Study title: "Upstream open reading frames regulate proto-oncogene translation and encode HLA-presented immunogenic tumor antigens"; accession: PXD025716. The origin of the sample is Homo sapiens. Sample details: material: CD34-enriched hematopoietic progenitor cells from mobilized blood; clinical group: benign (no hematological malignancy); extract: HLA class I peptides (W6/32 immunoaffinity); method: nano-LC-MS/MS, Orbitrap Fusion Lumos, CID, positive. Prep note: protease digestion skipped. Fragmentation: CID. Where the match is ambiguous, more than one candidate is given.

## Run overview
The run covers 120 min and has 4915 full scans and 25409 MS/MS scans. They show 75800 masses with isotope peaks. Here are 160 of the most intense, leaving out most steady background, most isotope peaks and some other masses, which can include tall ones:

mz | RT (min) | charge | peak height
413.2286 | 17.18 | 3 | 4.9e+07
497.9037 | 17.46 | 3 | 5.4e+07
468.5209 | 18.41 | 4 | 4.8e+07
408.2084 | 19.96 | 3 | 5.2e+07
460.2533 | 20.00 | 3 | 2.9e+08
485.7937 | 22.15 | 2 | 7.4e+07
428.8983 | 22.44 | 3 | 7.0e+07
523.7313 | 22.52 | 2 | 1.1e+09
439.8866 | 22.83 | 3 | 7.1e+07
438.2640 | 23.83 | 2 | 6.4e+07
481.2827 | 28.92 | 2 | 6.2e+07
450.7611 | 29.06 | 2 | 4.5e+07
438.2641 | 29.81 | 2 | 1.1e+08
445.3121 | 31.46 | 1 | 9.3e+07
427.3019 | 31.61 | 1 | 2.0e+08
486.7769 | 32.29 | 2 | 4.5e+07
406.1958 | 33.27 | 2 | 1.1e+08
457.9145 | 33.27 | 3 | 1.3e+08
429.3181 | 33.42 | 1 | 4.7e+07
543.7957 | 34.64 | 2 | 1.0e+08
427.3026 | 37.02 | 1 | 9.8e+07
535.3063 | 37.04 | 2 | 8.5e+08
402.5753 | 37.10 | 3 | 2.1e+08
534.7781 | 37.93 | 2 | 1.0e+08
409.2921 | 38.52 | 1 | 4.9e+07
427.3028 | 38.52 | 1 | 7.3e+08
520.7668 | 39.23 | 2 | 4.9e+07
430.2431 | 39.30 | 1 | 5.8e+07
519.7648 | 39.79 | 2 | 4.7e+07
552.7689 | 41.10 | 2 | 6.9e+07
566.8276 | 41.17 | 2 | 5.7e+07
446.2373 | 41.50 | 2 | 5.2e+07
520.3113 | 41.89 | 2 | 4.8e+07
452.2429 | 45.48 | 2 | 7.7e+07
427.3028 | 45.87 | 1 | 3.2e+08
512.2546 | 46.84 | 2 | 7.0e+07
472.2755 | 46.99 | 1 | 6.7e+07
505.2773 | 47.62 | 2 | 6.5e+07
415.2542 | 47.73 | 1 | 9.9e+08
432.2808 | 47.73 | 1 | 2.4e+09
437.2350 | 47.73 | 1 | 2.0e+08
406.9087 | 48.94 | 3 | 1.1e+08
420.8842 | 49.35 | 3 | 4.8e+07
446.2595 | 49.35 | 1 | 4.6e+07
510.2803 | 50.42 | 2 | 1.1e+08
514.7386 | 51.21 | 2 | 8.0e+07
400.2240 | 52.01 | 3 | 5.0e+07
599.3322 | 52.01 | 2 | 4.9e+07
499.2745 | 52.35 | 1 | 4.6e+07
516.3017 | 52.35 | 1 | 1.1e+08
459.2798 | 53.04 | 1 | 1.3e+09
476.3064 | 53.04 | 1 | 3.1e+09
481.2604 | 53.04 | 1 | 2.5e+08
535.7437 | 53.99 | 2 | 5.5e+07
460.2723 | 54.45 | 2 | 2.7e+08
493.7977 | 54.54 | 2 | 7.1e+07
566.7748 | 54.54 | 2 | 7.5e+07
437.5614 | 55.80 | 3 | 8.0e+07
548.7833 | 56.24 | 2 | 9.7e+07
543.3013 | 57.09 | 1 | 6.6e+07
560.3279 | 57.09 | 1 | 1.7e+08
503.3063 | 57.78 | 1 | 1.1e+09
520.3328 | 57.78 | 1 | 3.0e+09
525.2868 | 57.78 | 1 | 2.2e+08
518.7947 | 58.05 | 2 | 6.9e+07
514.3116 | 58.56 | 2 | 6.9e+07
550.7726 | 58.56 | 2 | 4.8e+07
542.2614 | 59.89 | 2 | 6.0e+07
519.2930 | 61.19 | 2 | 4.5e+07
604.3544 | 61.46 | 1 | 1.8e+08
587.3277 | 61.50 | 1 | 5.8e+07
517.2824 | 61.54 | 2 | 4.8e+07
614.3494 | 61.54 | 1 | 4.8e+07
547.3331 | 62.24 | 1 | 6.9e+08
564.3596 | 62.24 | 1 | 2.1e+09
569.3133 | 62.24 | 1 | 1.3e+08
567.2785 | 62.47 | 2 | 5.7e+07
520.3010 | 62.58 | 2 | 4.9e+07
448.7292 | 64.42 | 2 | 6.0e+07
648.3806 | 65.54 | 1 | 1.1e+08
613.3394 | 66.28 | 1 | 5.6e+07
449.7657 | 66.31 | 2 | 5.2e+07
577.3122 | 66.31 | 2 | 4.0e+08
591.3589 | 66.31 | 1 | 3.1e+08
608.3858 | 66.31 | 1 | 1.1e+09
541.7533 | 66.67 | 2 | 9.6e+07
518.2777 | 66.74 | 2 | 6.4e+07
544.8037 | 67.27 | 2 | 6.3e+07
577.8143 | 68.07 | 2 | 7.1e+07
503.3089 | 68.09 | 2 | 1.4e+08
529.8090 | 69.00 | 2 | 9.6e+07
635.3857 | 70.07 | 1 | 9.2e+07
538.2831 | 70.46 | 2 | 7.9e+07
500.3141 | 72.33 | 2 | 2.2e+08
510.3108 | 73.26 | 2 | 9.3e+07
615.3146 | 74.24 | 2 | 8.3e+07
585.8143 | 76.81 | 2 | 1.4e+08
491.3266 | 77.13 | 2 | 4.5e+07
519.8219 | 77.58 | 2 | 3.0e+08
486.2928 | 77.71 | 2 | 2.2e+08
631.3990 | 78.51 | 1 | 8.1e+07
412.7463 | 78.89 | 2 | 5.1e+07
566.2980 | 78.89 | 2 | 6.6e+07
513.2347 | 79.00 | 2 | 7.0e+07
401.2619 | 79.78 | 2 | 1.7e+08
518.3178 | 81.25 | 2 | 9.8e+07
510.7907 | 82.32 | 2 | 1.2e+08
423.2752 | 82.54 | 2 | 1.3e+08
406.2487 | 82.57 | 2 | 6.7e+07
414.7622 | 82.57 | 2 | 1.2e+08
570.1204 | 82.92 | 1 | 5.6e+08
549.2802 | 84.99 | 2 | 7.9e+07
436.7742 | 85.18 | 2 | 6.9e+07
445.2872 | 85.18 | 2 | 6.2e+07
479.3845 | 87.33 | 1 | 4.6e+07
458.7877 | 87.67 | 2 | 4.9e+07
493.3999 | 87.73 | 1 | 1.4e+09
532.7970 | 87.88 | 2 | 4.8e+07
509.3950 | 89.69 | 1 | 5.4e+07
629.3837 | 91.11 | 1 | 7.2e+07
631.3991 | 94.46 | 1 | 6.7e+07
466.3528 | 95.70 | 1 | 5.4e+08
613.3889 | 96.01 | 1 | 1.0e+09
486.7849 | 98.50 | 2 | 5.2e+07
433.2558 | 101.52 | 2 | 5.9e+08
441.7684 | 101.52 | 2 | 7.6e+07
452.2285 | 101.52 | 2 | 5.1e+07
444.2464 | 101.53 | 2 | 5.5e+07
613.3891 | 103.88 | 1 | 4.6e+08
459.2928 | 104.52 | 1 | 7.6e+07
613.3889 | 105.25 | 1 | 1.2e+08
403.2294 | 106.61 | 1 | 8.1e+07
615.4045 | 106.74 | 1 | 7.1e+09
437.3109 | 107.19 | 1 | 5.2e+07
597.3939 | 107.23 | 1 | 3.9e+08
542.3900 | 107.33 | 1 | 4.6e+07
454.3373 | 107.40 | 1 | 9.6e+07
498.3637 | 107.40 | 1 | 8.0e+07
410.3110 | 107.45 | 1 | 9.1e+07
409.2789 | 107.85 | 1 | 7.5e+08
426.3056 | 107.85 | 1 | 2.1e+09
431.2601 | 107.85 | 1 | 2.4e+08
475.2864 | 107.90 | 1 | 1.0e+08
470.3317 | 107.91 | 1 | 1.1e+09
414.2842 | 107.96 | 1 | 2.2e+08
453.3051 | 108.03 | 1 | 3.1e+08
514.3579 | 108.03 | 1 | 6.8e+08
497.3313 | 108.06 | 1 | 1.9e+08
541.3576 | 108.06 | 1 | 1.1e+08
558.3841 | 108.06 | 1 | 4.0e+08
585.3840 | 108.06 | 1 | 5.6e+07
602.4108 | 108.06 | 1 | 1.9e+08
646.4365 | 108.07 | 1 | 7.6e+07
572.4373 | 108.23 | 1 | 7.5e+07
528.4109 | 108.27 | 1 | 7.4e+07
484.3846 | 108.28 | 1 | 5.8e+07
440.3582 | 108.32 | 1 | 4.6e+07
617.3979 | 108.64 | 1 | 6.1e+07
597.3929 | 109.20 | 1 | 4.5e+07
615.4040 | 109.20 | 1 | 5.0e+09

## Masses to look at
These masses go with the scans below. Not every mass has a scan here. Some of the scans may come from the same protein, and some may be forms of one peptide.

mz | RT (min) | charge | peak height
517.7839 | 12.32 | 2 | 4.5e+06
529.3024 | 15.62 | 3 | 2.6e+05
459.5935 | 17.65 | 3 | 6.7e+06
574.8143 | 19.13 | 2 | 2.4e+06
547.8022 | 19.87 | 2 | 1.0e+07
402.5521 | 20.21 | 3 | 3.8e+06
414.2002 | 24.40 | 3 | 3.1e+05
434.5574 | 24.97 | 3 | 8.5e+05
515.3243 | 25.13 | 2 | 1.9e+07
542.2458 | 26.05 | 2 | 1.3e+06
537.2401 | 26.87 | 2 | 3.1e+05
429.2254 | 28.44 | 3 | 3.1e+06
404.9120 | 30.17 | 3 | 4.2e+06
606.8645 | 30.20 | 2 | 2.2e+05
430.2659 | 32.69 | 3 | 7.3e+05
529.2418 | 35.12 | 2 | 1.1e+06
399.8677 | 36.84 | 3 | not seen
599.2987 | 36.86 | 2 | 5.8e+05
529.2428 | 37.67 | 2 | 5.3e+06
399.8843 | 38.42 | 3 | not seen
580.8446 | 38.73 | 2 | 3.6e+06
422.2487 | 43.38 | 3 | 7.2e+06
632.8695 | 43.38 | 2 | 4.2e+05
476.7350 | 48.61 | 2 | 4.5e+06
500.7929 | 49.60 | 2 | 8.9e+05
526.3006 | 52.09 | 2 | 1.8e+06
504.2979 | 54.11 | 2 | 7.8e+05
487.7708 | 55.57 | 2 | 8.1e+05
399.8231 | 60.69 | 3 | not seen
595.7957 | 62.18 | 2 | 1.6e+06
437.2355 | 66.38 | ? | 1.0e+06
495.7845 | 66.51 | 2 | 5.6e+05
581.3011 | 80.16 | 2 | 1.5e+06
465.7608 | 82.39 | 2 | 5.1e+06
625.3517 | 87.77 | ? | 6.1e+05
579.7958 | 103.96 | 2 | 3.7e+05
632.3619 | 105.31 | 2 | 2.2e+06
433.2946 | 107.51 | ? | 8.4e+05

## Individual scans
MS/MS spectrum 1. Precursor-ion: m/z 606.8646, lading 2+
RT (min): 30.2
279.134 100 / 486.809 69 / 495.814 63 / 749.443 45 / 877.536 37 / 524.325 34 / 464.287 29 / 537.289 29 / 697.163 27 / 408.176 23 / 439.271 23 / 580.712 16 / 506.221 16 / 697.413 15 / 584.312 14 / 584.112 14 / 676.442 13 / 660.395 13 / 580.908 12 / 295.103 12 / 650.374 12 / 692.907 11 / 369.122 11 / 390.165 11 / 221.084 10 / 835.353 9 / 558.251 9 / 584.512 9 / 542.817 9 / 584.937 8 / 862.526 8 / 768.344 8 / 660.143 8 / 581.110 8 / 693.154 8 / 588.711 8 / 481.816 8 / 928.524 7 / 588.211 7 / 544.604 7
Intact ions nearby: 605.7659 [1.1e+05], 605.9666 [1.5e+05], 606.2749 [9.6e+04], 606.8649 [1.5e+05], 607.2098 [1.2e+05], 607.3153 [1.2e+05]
Assigned peaks: 464.287 [y4] | 676.442 [y6 +LV] | 928.524 [y8 +HD] | 542.817 [y9^2 +R] | 537.289 [b4] | 650.374 [b5 +L] | 749.443 [b6 +V] | 877.536 [b7 +K] | 439.271 [b7^2] | 495.814 [b8^2 +L] | 524.325 [b9^2 +G] | 486.809 [b8-H2O^2]
Top hit: KRHDLVKLGF
Posterior probability: 0.99

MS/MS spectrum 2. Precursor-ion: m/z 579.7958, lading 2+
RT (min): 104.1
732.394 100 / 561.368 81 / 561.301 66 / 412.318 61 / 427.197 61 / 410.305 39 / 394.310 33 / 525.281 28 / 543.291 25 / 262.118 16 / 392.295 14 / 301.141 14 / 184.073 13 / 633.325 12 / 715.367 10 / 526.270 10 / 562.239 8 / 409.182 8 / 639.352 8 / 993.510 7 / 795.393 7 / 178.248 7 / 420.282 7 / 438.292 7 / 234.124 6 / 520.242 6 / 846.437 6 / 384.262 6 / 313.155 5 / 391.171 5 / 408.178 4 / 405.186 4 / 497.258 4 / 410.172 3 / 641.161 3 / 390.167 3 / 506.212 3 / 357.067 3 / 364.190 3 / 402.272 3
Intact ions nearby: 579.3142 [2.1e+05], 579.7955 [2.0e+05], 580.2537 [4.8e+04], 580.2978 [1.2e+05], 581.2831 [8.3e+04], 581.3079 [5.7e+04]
Assigned peaks: 313.155 [y2 +FF] | 427.197 [y3 +N] | 526.270 [y4 +V] | 639.352 [y5 +L] | 520.242 [b4] | 633.325 [b5 +L] | 732.394 [b6 +V] | 846.437 [b7 +N] | 993.510 [b8 +F] | 410.172 [y3-NH3] | 715.367 [b6-NH3]
Top hit: EYNILVNFF
Posterior probability: 0.98

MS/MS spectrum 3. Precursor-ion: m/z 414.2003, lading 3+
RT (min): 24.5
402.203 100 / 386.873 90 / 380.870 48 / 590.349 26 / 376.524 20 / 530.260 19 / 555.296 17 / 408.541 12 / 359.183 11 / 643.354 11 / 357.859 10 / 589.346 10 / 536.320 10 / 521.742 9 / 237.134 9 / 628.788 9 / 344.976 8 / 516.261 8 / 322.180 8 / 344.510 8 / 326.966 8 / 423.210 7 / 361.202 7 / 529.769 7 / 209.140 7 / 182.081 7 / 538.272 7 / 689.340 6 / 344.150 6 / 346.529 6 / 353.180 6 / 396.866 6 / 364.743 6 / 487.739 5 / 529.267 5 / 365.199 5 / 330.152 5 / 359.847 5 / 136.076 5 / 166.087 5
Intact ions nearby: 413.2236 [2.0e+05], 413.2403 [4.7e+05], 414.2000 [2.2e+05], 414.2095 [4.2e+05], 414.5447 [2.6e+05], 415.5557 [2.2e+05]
Assigned peaks: 182.081 [y1 +Y] | 689.340 [y5] | 423.210 [b3 +REH] | 530.260 [b8^2] | 521.742 [b8-NH3^2] | 136.076 [imm(Y)]
Top hit: REHEGRFFY
Posterior probability: 0.90

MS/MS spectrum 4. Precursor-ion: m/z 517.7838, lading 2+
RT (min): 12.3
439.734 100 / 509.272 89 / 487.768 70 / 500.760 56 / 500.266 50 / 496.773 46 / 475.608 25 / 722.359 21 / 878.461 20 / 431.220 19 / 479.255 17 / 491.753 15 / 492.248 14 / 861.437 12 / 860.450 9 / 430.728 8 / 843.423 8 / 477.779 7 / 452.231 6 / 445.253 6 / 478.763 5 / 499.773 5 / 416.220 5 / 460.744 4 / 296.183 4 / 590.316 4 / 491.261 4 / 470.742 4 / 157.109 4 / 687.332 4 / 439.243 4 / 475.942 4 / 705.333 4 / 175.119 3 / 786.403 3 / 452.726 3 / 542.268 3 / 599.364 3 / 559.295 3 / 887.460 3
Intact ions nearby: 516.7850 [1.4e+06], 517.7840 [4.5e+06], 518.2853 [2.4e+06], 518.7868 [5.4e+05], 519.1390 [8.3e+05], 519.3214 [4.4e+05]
Assigned peaks: 175.119 [y1 +R] | 445.253 [y5] | 559.295 [y6 +N] | 722.359 [y7 +Y] | 878.461 [y8 +R] | 439.734 [y8^2] | 590.316 [b4] | 860.450 [b8] | 430.728 [b8^2] | 157.109 [y1-H2O] | 542.268 [y6-NH3] | 705.333 [y7-NH3] | 861.437 [y8-NH3] | 431.220 [y8-NH3^2] | 296.183 [b2-NH3] | 687.332 [b6-NH3] | 786.403 [b7-NH3] | 843.423 [b8-NH3] | 509.272 [precursor-NH3^2]
Top hit: RRYNGGVGR
Posterior probability: 0.99

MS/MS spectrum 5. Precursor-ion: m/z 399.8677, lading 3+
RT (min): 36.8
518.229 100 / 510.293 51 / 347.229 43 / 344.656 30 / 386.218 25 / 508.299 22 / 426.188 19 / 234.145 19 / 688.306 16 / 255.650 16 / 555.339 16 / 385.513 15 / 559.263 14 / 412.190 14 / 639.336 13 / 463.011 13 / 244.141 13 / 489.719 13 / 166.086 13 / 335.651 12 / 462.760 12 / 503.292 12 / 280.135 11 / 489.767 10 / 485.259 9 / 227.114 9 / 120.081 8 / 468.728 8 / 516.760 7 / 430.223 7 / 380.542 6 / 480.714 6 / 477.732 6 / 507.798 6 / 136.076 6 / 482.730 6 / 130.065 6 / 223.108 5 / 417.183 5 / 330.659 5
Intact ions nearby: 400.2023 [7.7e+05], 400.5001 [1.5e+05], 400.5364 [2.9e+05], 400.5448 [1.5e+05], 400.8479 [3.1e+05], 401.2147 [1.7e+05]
Assigned peaks: 234.145 [y2 +SK] | 347.229 [y3 +I] | 510.293 [y4 +Y] | 255.650 [y4^2] | 639.336 [y5 +E] | 477.732 [y7^2 +WE] | 244.141 [b2 +SR] | 430.223 [b3 +W] | 559.263 [b4 +E] | 280.135 [b4^2] | 688.306 [b5 +E] | 344.656 [b5^2] | 426.188 [b6^2 +Y] | 482.730 [b7^2 +I] | 468.728 [y7-H2O^2] | 227.114 [b2-NH3] | 335.651 [b5-H2O^2] | 417.183 [b6-H2O^2] | 136.076 [imm(Y)]
Top hit: SRWEEYISK
Posterior probability: 0.99

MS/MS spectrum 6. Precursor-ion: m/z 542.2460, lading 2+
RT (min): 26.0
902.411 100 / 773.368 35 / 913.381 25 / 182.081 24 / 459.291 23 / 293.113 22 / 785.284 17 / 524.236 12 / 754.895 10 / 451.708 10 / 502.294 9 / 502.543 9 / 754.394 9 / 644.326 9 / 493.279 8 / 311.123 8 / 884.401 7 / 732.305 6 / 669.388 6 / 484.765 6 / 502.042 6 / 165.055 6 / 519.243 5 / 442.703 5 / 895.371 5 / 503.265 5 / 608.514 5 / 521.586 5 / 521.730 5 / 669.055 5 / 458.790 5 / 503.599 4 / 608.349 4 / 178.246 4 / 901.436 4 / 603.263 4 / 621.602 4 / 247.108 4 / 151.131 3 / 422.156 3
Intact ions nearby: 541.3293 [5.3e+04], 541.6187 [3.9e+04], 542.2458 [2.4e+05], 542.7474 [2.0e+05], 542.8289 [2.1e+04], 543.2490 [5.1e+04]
Assigned peaks: 182.081 [y1 +Y] | 311.123 [y2 +E] | 785.284 [y6] | 913.381 [y7 +K] | 644.326 [b6] | 773.368 [b7 +E] | 902.411 [b8 +E] | 451.708 [b8^2] | 293.113 [y2-H2O] | 422.156 [y3-H2O] | 895.371 [y7-H2O] | 884.401 [b8-H2O] | 442.703 [b8-H2O^2]
Top hit: GIKEDTEEY
Posterior probability: 0.99

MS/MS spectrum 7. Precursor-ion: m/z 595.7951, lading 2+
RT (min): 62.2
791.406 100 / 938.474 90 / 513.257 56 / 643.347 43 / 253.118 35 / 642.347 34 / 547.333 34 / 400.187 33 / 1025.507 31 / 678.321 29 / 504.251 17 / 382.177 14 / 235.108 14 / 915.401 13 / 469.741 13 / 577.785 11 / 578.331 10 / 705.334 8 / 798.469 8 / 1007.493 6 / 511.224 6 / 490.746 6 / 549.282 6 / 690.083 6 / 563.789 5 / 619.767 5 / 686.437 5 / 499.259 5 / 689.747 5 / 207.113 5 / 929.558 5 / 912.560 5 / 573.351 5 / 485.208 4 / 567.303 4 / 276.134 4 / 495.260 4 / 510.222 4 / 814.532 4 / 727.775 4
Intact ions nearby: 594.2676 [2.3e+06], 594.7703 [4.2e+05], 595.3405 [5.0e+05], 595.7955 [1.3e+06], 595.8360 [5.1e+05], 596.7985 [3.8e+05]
Assigned peaks: 253.118 [y2 +SF] | 400.187 [y3 +F] | 549.282 [b4] | 678.321 [b5 +E] | 791.406 [b6 +I] | 938.474 [b7 +F] | 469.741 [b7^2] | 1025.507 [b8 +S] | 513.257 [b8^2] | 235.108 [y2-H2O] | 382.177 [y3-H2O] | 495.260 [y4-H2O] | 1007.493 [b8-H2O] | 504.251 [b8-H2O^2]
Top hit: RYTQEIFSF
Posterior probability: 0.99

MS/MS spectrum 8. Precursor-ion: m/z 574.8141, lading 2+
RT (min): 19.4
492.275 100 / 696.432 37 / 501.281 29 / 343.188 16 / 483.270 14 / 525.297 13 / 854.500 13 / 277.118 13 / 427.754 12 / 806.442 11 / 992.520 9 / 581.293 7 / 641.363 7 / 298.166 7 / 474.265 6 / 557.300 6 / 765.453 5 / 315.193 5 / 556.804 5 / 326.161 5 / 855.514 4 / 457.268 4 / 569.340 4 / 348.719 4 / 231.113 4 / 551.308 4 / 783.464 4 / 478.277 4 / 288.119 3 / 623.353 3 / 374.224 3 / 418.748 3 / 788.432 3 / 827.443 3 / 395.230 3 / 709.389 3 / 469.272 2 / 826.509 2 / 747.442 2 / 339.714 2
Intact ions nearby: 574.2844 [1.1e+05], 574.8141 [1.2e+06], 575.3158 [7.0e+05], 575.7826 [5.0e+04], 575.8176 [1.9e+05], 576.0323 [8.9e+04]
Assigned peaks: 581.293 [y5] | 709.389 [y6 +K] | 806.442 [y7 +P] | 992.520 [y8 +W] | 343.188 [b2 +RW] | 696.432 [b5 +PKK] | 348.719 [b5^2] | 783.464 [b6 +S] | 854.500 [b7 +A] | 427.754 [b7^2] | 492.275 [b8^2 +E] | 277.118 [y2-H2O] | 788.432 [y7-H2O] | 326.161 [b2-NH3] | 551.308 [b4-NH3] | 339.714 [b5-H2O^2] | 765.453 [b6-H2O] | 418.748 [b7-H2O^2] | 483.270 [b8-H2O^2] | 315.193 [a2] | 826.509 [a7] | 288.119 [internal SAE] | 641.363 [internal PKKSAE]
Top hit: RWPKKSAEF
Posterior probability: 0.99

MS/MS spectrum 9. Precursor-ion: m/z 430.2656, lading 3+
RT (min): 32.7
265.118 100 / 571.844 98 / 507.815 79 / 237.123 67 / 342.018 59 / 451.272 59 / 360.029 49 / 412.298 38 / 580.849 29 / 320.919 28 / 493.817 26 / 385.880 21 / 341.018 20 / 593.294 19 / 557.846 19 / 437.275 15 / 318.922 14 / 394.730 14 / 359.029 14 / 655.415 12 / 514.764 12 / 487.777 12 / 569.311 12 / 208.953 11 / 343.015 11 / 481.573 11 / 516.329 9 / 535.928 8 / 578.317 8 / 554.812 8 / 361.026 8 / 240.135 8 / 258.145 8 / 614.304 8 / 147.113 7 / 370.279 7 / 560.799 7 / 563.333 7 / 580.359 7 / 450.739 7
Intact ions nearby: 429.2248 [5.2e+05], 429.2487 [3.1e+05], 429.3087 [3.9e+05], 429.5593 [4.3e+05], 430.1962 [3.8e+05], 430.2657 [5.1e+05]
Assigned peaks: 147.113 [y1 +K] | 394.730 [b6^2] | 451.272 [b7^2 +L] | 507.815 [b8^2 +I] | 571.844 [b9^2 +Q] | 258.145 [y2-NH3] | 557.846 [y9-H2O^2] | 563.333 [b9-NH3^2]
Top hit: RRFLSQLIQK
Posterior probability: 0.80

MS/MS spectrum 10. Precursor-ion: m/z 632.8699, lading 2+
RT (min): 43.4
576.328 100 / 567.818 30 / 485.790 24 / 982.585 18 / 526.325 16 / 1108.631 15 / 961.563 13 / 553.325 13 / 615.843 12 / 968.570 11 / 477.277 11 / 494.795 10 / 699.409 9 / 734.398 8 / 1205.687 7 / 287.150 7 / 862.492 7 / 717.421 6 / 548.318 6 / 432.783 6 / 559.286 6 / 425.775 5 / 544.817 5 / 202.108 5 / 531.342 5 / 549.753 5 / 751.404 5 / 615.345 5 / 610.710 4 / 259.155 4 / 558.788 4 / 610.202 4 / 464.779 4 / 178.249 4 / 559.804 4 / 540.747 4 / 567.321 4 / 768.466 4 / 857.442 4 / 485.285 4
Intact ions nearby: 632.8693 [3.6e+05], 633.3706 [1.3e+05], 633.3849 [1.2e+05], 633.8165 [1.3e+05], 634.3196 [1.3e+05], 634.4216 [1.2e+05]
Assigned peaks: 548.318 [y4] | 734.398 [y5 +W] | 862.492 [y6 +K] | 961.563 [y7 +V] | 1108.631 [y8 +F] | 531.342 [b4] | 717.421 [b5 +W] | 485.790 [b7^2 +PR] | 567.321 [b8^2 +Y] | 287.150 [b2-NH3] | 699.409 [b5-H2O] | 477.277 [b7-NH3^2]
Top hit: RFVKWPRYI
Posterior probability: 0.99

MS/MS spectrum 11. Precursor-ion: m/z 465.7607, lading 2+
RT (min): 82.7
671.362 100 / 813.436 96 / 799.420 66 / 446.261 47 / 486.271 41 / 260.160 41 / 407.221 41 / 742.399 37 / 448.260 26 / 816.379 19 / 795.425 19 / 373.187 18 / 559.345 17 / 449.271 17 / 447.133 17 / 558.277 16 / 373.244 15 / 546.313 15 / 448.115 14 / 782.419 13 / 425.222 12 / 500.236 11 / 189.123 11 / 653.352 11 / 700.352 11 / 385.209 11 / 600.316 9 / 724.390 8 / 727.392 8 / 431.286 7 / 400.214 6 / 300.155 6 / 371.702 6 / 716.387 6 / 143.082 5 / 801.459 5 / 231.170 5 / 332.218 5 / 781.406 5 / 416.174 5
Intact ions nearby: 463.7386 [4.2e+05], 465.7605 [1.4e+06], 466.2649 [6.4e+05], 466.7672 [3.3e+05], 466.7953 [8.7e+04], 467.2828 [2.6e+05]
Assigned peaks: 231.170 [y2 +VI] | 431.286 [y4 +SL] | 546.313 [y5 +D] | 385.209 [b4] | 500.236 [b5 +D] | 700.352 [b7 +SL] | 799.420 [b8 +V] | 742.399 [y7-H2O] | 781.406 [b8-H2O]
Top hit: GLDVDSLVI
Posterior probability: 0.85
Lower-ranked matches: VIDGDSLLV (prob. 0.05)
Probable second peptide in the scan: TLDDLIAAV [z=2] - 189.123 [y2] | 260.160 [y3] | 373.244 [y4] | 558.277 [b5] | 671.362 [b6] | 716.387 [y7] | 813.436 [b8]

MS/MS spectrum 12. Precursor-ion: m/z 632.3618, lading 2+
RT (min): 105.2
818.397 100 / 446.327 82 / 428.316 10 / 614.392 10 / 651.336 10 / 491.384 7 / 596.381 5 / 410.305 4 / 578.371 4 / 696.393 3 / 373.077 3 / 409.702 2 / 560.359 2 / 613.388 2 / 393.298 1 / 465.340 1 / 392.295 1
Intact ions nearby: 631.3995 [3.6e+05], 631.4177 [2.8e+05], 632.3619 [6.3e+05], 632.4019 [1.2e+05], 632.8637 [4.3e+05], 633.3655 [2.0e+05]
Assigned peaks: -
Top hit: unknown

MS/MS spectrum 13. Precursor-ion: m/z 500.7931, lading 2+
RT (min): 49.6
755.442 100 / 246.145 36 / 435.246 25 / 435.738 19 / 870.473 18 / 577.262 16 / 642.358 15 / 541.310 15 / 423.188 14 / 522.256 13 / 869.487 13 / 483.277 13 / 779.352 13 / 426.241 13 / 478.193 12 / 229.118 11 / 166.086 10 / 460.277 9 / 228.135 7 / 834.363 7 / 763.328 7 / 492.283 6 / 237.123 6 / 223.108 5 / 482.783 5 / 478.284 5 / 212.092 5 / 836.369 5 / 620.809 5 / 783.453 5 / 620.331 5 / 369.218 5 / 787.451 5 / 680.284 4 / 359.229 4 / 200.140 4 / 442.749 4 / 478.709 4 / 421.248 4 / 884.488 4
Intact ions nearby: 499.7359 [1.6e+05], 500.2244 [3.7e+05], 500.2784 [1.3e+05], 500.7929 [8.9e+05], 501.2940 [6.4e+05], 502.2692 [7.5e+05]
Assigned peaks: 246.145 [y2 +NL] | 359.229 [y3 +I] | 460.277 [y4 +T] | 541.310 [b5] | 642.358 [b6 +T] | 755.442 [b7 +I] | 869.487 [b8 +N] | 435.246 [b8^2] | 228.135 [y2-H2O] | 229.118 [y2-NH3] | 884.488 [y8-NH3] | 442.749 [y8-NH3^2] | 369.218 [b7-H2O^2] | 426.241 [b8-H2O^2] | 492.283 [precursor-NH3^2]
Top hit: VRADVTINL
Posterior probability: 0.99

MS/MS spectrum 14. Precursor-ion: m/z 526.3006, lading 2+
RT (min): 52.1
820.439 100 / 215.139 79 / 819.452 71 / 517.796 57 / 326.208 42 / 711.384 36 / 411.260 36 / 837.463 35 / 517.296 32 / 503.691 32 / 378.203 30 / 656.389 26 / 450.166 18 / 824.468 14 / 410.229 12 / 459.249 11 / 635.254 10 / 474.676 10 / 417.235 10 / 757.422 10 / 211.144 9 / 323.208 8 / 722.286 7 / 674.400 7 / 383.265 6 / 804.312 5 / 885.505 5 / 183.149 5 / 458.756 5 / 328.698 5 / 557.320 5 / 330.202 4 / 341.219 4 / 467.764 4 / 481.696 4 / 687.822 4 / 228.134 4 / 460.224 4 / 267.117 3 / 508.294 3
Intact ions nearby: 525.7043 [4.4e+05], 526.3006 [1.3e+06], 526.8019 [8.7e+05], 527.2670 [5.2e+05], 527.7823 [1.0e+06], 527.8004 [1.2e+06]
Assigned peaks: 215.139 [y2 +PV] | 378.203 [y3 +Y] | 711.384 [y6 +PHV] | 824.468 [y7 +I] | 228.134 [b2 +QV] | 341.219 [b3 +I] | 674.400 [b6 +PHV] | 837.463 [b7 +Y] | 467.764 [b8^2 +P] | 323.208 [b3-H2O] | 557.320 [b5-H2O] | 656.389 [b6-H2O] | 328.698 [b6-H2O^2] | 819.452 [b7-H2O] | 820.439 [b7-NH3] | 410.229 [b7-H2O^2] | 458.756 [b8-H2O^2] | 459.249 [b8-NH3^2] | 517.296 [precursor-H2O^2] | 183.149 [internal IP-CO] | 211.144 [internal IP]
Top hit: QVIPHVYPV
Posterior probability: 0.99

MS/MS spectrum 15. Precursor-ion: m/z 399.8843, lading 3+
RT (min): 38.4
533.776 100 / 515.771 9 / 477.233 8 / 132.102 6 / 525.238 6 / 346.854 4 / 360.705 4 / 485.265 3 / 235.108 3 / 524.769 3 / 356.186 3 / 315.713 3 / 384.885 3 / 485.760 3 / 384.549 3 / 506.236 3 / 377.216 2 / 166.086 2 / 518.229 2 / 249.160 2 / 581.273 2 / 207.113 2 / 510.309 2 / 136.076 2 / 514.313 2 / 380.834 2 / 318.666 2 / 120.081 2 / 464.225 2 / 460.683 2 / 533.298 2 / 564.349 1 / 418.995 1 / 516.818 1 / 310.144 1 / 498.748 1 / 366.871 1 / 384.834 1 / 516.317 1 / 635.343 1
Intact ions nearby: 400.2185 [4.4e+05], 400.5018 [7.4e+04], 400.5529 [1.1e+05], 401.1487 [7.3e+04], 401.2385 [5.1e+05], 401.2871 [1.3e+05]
Assigned peaks: 132.102 [y1 +I] | 564.349 [y4 +RYL] | 506.236 [b4] | 477.233 [b7^2 +QRY] | 533.776 [b8^2 +L] | 524.769 [b8-H2O^2] | 136.076 [imm(Y)]
Top hit: ARYDQRYLI
Posterior probability: 0.98

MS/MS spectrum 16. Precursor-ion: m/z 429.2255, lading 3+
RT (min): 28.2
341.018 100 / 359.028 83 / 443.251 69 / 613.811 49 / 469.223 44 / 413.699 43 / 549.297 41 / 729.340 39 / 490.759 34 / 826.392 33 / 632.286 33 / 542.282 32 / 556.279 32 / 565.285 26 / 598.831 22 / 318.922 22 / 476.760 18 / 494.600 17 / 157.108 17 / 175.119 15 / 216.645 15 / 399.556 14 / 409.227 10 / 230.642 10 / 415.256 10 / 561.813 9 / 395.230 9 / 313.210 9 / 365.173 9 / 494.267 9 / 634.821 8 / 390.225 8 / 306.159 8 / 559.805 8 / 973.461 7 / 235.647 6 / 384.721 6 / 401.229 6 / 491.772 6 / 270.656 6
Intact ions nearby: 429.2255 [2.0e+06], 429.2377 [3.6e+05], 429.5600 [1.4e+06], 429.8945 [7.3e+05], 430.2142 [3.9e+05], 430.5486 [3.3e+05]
Assigned peaks: 175.119 [y1 +R] | 306.159 [y2 +M] | 469.223 [y3 +Y] | 632.286 [y4 +Y] | 729.340 [y5 +P] | 365.173 [y5^2] | 826.392 [y6 +P] | 413.699 [y6^2] | 973.461 [y7 +F] | 565.285 [y8^2 +R] | 313.210 [b2 +RR] | 157.108 [b2^2] | 230.642 [b3^2 +F] | 409.227 [b6^2 +PPY] | 490.759 [b7^2 +Y] | 556.279 [b8^2 +M] | 443.251 [b3-NH3] | 270.656 [b4-NH3^2] | 401.229 [internal RFP]
Top hit: RRFPPYYMR
Posterior probability: 0.99

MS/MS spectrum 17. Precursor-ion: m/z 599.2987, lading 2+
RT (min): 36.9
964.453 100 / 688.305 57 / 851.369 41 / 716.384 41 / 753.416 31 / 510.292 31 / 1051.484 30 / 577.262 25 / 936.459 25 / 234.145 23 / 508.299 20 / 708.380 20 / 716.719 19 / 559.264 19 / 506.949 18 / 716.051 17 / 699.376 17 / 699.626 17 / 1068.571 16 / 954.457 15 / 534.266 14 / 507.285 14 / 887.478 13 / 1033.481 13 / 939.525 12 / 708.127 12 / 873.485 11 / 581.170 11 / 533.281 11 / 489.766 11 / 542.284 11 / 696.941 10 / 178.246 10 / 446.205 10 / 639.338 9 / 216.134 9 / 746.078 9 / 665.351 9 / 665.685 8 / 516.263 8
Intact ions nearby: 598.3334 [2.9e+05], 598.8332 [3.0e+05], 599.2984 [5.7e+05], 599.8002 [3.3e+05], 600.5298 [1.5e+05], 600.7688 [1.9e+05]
The same neutral mass as scan 5, in a different charge state and at about the same time. The peaks in common include scan 5's b4, b5, y2, y4 and y5.
Assigned peaks: 234.145 [y2 +SK] | 510.292 [y4 +YI] | 639.338 [y5 +E] | 954.457 [y7 +WE] | 559.264 [b4] | 688.305 [b5 +E] | 851.369 [b6 +Y] | 964.453 [b7 +I] | 1051.484 [b8 +S] | 216.134 [y2-H2O] | 1033.481 [b8-H2O] | 936.459 [a7]
Top hit: SRWEEYISK
Posterior probability: 0.99

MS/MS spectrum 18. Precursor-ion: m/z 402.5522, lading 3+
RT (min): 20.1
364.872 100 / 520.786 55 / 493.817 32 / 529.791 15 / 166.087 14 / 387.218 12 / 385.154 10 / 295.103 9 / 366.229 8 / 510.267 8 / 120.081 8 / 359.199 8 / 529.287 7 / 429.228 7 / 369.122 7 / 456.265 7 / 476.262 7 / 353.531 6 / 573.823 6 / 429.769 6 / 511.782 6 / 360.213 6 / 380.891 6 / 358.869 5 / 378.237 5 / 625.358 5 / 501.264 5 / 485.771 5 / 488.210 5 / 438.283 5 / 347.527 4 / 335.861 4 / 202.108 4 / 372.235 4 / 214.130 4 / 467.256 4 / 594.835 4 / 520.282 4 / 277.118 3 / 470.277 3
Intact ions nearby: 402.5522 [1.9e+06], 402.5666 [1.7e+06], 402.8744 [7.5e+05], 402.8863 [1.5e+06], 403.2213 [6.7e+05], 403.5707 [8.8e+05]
Assigned peaks: 166.087 [y1 +F] | 214.130 [b2 +GR] | 625.358 [b5 +WPK] | 456.265 [b8^2 +KSA] | 520.786 [b9^2 +E] | 277.118 [y2-H2O] | 511.782 [b9-H2O^2] | 120.081 [imm(F)]
Top hit: GRWPKKSAEF
Posterior probability: 0.90

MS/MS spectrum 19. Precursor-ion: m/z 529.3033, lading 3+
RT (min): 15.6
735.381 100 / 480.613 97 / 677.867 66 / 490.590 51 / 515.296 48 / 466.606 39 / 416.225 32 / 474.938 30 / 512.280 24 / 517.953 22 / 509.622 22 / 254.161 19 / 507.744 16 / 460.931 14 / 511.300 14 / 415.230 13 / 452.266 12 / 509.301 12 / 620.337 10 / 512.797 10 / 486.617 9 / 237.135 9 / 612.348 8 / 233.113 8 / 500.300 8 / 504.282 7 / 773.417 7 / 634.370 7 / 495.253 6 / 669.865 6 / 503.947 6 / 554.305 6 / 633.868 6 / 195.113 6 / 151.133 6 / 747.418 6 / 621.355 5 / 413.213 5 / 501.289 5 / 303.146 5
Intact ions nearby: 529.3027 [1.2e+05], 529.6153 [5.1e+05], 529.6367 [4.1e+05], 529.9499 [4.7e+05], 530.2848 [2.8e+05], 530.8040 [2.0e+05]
Assigned peaks: 554.305 [y5] | 633.868 [y10^2] | 303.146 [b2-NH3] | 634.370 [y10^2 13C]
Top hit: YRPRFRRGPPRQ
Posterior probability: 0.60

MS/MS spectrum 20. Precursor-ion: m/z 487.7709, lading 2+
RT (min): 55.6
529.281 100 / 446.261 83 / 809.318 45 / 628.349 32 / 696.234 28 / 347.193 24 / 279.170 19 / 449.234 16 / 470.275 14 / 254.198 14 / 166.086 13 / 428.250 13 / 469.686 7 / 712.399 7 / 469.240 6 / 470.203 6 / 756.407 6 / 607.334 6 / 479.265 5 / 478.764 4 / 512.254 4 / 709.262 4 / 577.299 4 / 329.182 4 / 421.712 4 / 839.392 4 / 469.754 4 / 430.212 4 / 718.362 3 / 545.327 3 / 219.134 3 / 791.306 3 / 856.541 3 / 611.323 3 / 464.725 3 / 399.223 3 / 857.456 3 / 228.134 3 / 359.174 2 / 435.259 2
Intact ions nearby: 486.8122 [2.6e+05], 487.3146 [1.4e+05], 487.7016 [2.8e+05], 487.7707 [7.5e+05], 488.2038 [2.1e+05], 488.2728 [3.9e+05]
Assigned peaks: 219.134 [y2 +TV] | 347.193 [y3 +Q] | 446.261 [y4 +V] | 545.327 [y5 +V] | 359.174 [b3 +LMN] | 430.212 [b4 +A] | 529.281 [b5 +V] | 628.349 [b6 +V] | 756.407 [b7 +Q] | 857.456 [b8 +T] | 329.182 [y3-H2O] | 428.250 [y4-H2O] | 712.399 [y7-H2O] | 512.254 [b5-NH3] | 611.323 [b6-NH3] | 478.764 [precursor-H2O^2] | 228.134 [internal VQ] | 479.265 [precursor-H2O^2 13C]
Top hit: LMNAVVQTV
Posterior probability: 0.99

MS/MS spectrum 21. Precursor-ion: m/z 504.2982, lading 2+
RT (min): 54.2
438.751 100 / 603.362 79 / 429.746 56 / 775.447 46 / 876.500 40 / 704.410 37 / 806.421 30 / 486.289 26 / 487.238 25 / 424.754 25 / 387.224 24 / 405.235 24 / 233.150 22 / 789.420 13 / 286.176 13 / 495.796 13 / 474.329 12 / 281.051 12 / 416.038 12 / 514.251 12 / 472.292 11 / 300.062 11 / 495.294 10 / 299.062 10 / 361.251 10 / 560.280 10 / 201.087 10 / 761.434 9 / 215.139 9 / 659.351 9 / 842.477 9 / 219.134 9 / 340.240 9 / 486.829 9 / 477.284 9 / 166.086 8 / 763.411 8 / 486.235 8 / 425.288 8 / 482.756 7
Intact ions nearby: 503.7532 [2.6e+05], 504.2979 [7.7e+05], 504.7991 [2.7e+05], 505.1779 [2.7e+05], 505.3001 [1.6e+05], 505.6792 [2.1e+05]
Assigned peaks: 233.150 [y2 +TL] | 405.235 [y4 +TA] | 603.362 [b5] | 704.410 [b6 +T] | 775.447 [b7 +A] | 876.500 [b8 +T] | 438.751 [b8^2] | 215.139 [y2-H2O] | 286.176 [y3-H2O] | 387.224 [y4-H2O] | 429.746 [b8-H2O^2] | 495.294 [precursor-H2O^2] | 495.796 [precursor-H2O^2 13C]
Top hit: GRYLITATL
Posterior probability: 0.99

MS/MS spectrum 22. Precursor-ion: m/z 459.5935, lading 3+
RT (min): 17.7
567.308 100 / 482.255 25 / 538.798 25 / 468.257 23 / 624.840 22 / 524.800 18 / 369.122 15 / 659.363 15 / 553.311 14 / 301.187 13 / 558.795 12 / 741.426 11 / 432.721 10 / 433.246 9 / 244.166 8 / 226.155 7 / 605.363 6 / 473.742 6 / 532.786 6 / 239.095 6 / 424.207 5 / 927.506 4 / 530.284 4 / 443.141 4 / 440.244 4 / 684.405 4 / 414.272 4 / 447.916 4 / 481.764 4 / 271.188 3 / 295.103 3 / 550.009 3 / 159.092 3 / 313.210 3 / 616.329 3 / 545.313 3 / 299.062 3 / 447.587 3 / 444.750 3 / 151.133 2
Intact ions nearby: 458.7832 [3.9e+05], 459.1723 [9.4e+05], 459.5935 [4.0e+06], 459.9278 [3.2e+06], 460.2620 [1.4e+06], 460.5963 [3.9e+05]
Assigned peaks: 244.166 [y2 +PK] | 301.187 [y3 +G] | 414.272 [y4 +L] | 684.405 [y7 +GNV] | 741.426 [y8 +G] | 927.506 [y9 +W] | 532.786 [y10^2 +H] | 313.210 [b2 +RR] | 432.721 [b7^2] | 482.255 [b8^2 +V] | 538.798 [b9^2 +L] | 567.308 [b10^2 +G] | 226.155 [y2-H2O] | 433.246 [b3-NH3] | 424.207 [b7-NH3^2] | 473.742 [b8-NH3^2] | 530.284 [b9-NH3^2] | 558.795 [b10-NH3^2] | 159.092 [imm(W)]
Top hit: RRHWGGNVLGPK
Posterior probability: 0.99

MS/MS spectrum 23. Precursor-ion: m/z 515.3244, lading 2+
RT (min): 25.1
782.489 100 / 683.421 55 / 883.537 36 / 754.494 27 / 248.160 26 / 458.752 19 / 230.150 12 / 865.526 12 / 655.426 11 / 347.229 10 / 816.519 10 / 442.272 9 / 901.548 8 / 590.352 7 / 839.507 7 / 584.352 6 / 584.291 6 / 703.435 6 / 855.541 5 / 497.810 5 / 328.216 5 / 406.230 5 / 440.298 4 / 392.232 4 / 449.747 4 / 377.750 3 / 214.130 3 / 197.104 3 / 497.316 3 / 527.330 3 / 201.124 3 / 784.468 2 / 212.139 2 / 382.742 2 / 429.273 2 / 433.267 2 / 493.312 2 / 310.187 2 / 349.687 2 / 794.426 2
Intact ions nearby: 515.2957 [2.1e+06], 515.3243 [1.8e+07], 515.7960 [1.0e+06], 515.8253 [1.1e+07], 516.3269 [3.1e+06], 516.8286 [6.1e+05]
Assigned peaks: 248.160 [y2 +TK] | 347.229 [y3 +V] | 590.352 [y6 +SGV] | 703.435 [y7 +L] | 816.519 [y8 +I] | 214.130 [b2 +GR] | 440.298 [b4 +IL] | 527.330 [b5 +S] | 584.352 [b6 +G] | 683.421 [b7 +V] | 782.489 [b8 +V] | 883.537 [b9 +T] | 442.272 [b9^2] | 230.150 [y2-H2O] | 429.273 [y4-NH3] | 197.104 [b2-NH3] | 310.187 [b3-NH3] | 382.742 [b8-H2O^2] | 865.526 [b9-H2O] | 433.267 [b9-H2O^2] | 655.426 [a7] | 754.494 [a8] | 855.541 [a9] | 201.124 [internal LS]
Top hit: GRILSGVVTK
Posterior probability: 0.99

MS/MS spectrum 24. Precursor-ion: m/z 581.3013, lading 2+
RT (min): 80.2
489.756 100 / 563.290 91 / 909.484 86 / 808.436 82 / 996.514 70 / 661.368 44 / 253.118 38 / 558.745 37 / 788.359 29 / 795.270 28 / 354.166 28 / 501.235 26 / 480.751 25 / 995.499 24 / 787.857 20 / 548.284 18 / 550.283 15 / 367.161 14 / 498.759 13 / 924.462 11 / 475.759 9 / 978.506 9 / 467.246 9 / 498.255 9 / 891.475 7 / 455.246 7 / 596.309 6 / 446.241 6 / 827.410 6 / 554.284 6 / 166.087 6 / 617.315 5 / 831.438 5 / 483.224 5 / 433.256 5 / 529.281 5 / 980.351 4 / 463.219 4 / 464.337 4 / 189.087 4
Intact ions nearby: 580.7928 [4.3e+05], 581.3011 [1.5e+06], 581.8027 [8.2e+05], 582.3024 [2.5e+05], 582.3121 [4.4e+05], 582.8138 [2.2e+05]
Assigned peaks: 166.087 [y1 +F] | 253.118 [y2 +S] | 354.166 [y3 +T] | 501.235 [y4 +F] | 433.256 [b3 +RYL] | 548.284 [b4 +D] | 661.368 [b5 +L] | 808.436 [b6 +F] | 909.484 [b7 +T] | 455.246 [b7^2] | 996.514 [b8 +S] | 498.759 [b8^2] | 483.224 [y4-H2O] | 596.309 [y5-H2O] | 891.475 [b7-H2O] | 446.241 [b7-H2O^2] | 978.506 [b8-H2O] | 489.756 [b8-H2O^2] | 189.087 [internal TS]
Top hit: RYLDLFTSF
Posterior probability: 0.99

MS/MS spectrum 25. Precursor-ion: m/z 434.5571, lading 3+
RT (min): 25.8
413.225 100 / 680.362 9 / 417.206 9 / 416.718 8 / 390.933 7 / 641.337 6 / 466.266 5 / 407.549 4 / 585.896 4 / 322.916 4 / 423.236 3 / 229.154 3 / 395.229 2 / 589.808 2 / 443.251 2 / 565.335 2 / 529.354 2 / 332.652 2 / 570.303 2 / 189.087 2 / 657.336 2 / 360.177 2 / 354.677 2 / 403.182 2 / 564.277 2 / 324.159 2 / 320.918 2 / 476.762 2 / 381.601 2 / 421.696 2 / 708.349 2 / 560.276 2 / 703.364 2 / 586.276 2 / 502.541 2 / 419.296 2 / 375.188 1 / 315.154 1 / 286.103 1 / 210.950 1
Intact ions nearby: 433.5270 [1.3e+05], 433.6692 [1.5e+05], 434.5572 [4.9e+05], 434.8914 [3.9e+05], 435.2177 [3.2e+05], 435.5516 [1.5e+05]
Assigned peaks: 421.696 [y6^2] | 564.277 [b8^2] | 443.251 [b3-NH3] | 413.225 [precursor-CH4SO^3]
Top hit: RRFPPYYM[+15.9949]R
Posterior probability: 0.90
Probable second peptide in the scan: STDVAKTF [z=2] - 189.087 [b2] | 395.229 [y3] | 403.182 [b4] | 466.266 [y4] | 565.335 [y5] | 680.362 [y6] | 703.364 [b7]

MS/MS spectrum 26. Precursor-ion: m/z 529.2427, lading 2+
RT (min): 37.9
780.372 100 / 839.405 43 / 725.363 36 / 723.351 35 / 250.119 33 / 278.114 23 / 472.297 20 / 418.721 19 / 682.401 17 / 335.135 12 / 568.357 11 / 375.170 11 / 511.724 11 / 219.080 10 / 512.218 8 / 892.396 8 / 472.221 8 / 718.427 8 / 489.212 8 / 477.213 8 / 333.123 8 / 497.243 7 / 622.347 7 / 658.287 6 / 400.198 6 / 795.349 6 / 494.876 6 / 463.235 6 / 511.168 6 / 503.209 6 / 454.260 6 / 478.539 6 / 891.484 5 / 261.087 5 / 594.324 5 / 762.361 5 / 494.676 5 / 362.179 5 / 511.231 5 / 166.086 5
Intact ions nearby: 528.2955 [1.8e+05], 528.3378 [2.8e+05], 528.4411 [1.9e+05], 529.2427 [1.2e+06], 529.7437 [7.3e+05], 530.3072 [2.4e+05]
Assigned peaks: 166.086 [y1 +F] | 723.351 [y7] | 362.179 [y7^2] | 780.372 [y8 +G] | 472.221 [y9^2 +Y] | 278.114 [b2 +NY] | 335.135 [b3 +G] | 892.396 [b9] | 762.361 [y8-H2O] | 261.087 [b2-NH3] | 250.119 [a2]
Top hit: NYGPMKGGSF
Posterior probability: 0.90
Probable second peptide in the scan: AM[+15.9949]NPVEHPF [z=2] - 219.080 [b2] | 333.123 [b3] | 400.198 [y3] | 658.287 [b6] | 725.363 [y6] | 795.349 [b7] | 839.405 [y7]

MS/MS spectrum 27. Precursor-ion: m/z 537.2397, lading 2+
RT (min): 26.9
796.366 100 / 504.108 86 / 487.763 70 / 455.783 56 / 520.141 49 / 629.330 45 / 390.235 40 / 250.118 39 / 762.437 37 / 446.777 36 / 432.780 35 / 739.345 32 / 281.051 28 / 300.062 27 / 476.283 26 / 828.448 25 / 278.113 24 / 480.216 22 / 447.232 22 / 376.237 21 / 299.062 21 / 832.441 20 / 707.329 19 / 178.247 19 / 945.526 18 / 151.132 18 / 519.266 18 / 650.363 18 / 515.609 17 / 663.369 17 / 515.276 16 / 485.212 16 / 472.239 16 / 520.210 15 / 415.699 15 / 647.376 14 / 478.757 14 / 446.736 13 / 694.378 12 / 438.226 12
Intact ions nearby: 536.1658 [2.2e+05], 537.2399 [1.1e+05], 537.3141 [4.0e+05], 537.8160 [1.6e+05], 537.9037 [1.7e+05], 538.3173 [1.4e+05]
Against scan 26, the neutral mass is about 15.99 Da heavier. The peaks in common include scan 26's b2. Moved by the same mass, divided by the ion's charge: scan 26's y7 to 739.345, y8 to 796.366, y9^2 to 480.216.
Assigned peaks: 739.345 [y7] | 796.366 [y8 +G] | 480.216 [y9^2 +Y] | 278.113 [b2 +NY] | 250.118 [a2]
Top hit: NYGPM[+15.9949]KGGSF
Posterior probability: 0.90

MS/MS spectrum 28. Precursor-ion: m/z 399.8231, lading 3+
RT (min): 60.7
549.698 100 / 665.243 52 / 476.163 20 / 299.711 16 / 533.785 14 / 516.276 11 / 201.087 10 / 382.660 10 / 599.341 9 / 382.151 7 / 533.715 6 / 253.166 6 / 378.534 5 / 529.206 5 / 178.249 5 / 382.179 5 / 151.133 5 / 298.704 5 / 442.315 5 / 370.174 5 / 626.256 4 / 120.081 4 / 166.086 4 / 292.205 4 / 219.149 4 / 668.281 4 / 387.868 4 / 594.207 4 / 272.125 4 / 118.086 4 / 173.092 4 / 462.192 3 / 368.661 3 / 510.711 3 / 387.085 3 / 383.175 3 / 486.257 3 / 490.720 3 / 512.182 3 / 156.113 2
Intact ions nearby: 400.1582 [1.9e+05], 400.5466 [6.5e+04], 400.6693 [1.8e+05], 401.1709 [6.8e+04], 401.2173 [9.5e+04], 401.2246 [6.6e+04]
Assigned peaks: -
Top hit: unidentified

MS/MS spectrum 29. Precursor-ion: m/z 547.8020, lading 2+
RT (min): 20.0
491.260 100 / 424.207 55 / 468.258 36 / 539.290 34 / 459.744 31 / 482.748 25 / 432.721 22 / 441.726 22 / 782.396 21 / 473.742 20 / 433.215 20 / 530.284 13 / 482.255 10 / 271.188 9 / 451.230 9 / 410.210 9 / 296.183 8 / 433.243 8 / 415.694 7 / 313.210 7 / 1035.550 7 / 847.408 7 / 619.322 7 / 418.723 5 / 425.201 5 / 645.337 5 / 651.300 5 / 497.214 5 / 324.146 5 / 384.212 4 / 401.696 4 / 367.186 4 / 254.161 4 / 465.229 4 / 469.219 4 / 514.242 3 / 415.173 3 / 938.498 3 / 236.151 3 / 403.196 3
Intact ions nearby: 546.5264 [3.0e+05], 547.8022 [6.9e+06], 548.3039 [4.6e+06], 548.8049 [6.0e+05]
Against scan 22, this peptide measures about 282.17 Da lighter. Recurring here: that scan's b2, b7^2 and b8^2. Moved by the same mass: that scan's y9 to 645.337 (y6 here).
Assigned peaks: 645.337 [y6] | 782.396 [y7 +H] | 938.498 [y8 +R] | 313.210 [b2 +RR] | 432.721 [b7^2] | 482.255 [b8^2 +V] | 296.183 [b2-NH3] | 433.243 [b3-NH3] | 619.322 [b4-NH3] | 367.186 [b6-NH3^2] | 847.408 [b7-NH3] | 424.207 [b7-NH3^2] | 473.742 [b8-NH3^2] | 539.290 [precursor-NH3^2] | 415.173 [internal WGGN]
Top hit: RRHWGGNVL
Posterior probability: 0.99

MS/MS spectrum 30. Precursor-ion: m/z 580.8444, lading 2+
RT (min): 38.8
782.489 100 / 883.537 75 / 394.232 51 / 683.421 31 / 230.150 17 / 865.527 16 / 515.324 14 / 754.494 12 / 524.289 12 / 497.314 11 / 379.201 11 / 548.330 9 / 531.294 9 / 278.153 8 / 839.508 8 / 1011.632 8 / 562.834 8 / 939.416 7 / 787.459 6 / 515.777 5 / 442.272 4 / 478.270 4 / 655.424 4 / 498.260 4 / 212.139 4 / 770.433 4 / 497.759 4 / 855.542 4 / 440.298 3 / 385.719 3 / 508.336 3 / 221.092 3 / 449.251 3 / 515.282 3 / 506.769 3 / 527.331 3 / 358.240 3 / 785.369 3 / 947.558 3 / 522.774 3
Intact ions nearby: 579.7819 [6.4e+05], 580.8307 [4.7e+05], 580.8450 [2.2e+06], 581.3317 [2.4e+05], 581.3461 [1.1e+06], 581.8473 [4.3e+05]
Compared with scan 23, the neutral mass is about 131.04 Da heavier. The peaks in common include that scan's b4, b5, b7, b8, b9 and b9^2. Moved by the same mass: that scan's y2 to 379.201 (y3 here), y3 to 478.270 (y4 here), y8 to 947.558 (y9 here).
Assigned peaks: 278.153 [y2 +KM] | 379.201 [y3 +T] | 478.270 [y4 +V] | 947.558 [y9] | 440.298 [b4] | 527.331 [b5 +S] | 683.421 [b7 +GV] | 782.489 [b8 +V] | 883.537 [b9 +T] | 442.272 [b9^2] | 1011.632 [b10 +K] | 865.527 [b9-H2O] | 497.314 [b10-H2O^2] | 655.424 [a7] | 754.494 [a8] | 855.542 [a9] | 212.139 [internal TK-H2O] | 230.150 [internal TK]
Top hit: GRILSGVVTKM
Posterior probability: 0.99

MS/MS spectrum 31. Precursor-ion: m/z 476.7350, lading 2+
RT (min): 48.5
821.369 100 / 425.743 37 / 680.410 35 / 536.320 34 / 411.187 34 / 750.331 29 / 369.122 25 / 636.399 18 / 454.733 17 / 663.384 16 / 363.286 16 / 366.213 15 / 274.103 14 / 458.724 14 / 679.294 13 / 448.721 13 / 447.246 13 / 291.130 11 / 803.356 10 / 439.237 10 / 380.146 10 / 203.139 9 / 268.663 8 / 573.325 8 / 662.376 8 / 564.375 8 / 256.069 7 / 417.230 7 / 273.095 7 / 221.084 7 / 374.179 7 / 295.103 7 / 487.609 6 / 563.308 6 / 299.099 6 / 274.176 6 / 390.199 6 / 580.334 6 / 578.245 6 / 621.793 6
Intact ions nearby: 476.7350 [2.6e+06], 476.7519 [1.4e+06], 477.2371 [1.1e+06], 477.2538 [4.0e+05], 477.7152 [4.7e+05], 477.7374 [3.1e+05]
Assigned peaks: 203.139 [y2 +AI] | 274.176 [y3 +A] | 573.325 [y6 +PTT] | 380.146 [b3 +TYD] | 578.245 [b5 +PT] | 679.294 [b6 +T] | 750.331 [b7 +A] | 821.369 [b8 +A] | 803.356 [b8-H2O]
Top hit: TYDPTTAAI
Posterior probability: 0.99

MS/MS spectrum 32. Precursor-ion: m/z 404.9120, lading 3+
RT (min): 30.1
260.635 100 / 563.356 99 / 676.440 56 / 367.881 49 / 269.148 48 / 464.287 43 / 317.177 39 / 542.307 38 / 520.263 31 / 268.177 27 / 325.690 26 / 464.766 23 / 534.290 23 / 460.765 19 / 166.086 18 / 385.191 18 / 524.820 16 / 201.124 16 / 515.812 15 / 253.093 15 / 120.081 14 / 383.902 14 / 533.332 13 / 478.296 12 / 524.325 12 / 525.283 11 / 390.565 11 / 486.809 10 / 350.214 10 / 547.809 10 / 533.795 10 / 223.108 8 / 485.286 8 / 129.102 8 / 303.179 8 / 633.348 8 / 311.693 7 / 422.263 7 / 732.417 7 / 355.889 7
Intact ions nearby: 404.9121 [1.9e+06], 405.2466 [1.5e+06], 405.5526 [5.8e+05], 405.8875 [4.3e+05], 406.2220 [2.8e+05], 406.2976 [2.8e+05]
The same neutral mass as scan 1, at another charge and at about the same time. Shared peaks include scan 1's b9^2, y4 and y6.
Assigned peaks: 166.086 [y1 +F] | 223.108 [y2 +G] | 464.287 [y4 +KL] | 563.356 [y5 +V] | 676.440 [y6 +L] | 464.766 [y8^2 +HD] | 422.263 [b3 +KRH] | 269.148 [b4^2 +D] | 325.690 [b5^2 +L] | 524.325 [b9^2] | 268.177 [b2-NH3] | 520.263 [b4-NH3] | 260.635 [b4-NH3^2] | 633.348 [b5-NH3] | 317.177 [b5-NH3^2] | 732.417 [b6-NH3] | 486.809 [b8-H2O^2] | 515.812 [b9-NH3^2] | 253.093 [internal HD] | 120.081 [imm(F)]
Top hit: KRHDLVKLGF
Posterior probability: 0.99

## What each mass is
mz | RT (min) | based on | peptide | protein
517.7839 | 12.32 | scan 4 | RRYNGGVGR | RPL17
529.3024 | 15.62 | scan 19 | YRPRFRRGPPRQ (uncertain) | YBX1, if the peptide is right
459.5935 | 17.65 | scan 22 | RRHWGGNVLGPK | RPL7A
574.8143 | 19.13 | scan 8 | RWPKKSAEF | RPL17
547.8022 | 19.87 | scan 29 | RRHWGGNVL | RPL7A
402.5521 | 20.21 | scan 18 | GRWPKKSAEF | RPL17
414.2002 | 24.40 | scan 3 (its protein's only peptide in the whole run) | REHEGRFFY | NME6 (rests on one peptide)
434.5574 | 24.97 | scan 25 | RRFPPYYM[+15.9949]R | YBX1
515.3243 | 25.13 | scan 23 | GRILSGVVTK | RPS11
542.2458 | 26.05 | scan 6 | GIKEDTEEY | HNRNPA3
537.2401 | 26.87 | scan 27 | NYGPM[+15.9949]KGGSF | HNRNPA3
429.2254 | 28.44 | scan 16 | RRFPPYYMR | YBX1
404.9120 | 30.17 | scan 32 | KRHDLVKLGF | AQR
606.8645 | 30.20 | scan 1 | KRHDLVKLGF | AQR
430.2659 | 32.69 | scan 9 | RRFLSQLIQK (uncertain) | AQR, if the peptide is right
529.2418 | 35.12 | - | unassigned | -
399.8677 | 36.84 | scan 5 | SRWEEYISK | AQR
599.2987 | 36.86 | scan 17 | SRWEEYISK | AQR
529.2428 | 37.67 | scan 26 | NYGPMKGGSF | HNRNPA3
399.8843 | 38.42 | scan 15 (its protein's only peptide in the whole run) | ARYDQRYLI | WDR7 (rests on one peptide)
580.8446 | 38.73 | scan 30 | GRILSGVVTKM | RPS11
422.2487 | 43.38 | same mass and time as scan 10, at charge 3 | RFVKWPRYI | RPL7A
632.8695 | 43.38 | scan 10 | RFVKWPRYI | RPL7A
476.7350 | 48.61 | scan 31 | TYDPTTAAI | RBMS1
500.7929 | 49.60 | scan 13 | VRADVTINL | AQR
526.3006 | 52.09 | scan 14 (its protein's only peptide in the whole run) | QVIPHVYPV | LTBP1 (rests on one peptide)
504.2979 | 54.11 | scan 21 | GRYLITATL | EMILIN2
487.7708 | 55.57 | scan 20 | LMNAVVQTV | CTNNA1 (or a close relative)
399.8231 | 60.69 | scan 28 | unassigned | -
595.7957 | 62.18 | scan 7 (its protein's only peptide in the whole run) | RYTQEIFSF | SLC4A1 (rests on one peptide)
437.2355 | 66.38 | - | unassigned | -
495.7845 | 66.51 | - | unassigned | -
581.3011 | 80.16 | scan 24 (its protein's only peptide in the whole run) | RYLDLFTSF | KDELR2 (rests on one peptide)
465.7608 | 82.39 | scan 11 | GLDVDSLVI | RPL17
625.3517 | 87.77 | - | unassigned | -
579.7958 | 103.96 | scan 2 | EYNILVNFF | N4BP1
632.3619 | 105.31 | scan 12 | unassigned | -
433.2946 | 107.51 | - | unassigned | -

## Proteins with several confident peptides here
- Scans 1, 5, 13, 17 and 32: 3 peptides of RNA helicase aquarius (AQR, O60306). These scans cover residues 535-543, 942-950 and 1045-1054 of its 1485 residues. Scan 9 may belong here too.
- Scans 4, 8, 11 and 18: 4 peptides of Large ribosomal subunit protein uL22 (RPL17, P18621). These scans cover residues 61-69, 81-90 and 106-114 of its 184 residues.
- Scans 6, 26 and 27: 2 peptides of Heterogeneous nuclear ribonucleoprotein A3 (HNRNPA3, P51991). These scans cover residues 132-140 and 342-351 of its 378 residues.
- Scans 10, 22 and 29: 3 peptides of Large ribosomal subunit protein eL8 (RPL7A, P62424). These scans cover residues 53-61 and 234-245 of its 266 residues.
- Scans 23 and 30: 2 peptides of Small ribosomal subunit protein uS17 (RPS11, P62280). These scans cover residues 70-80 of its 158 residues.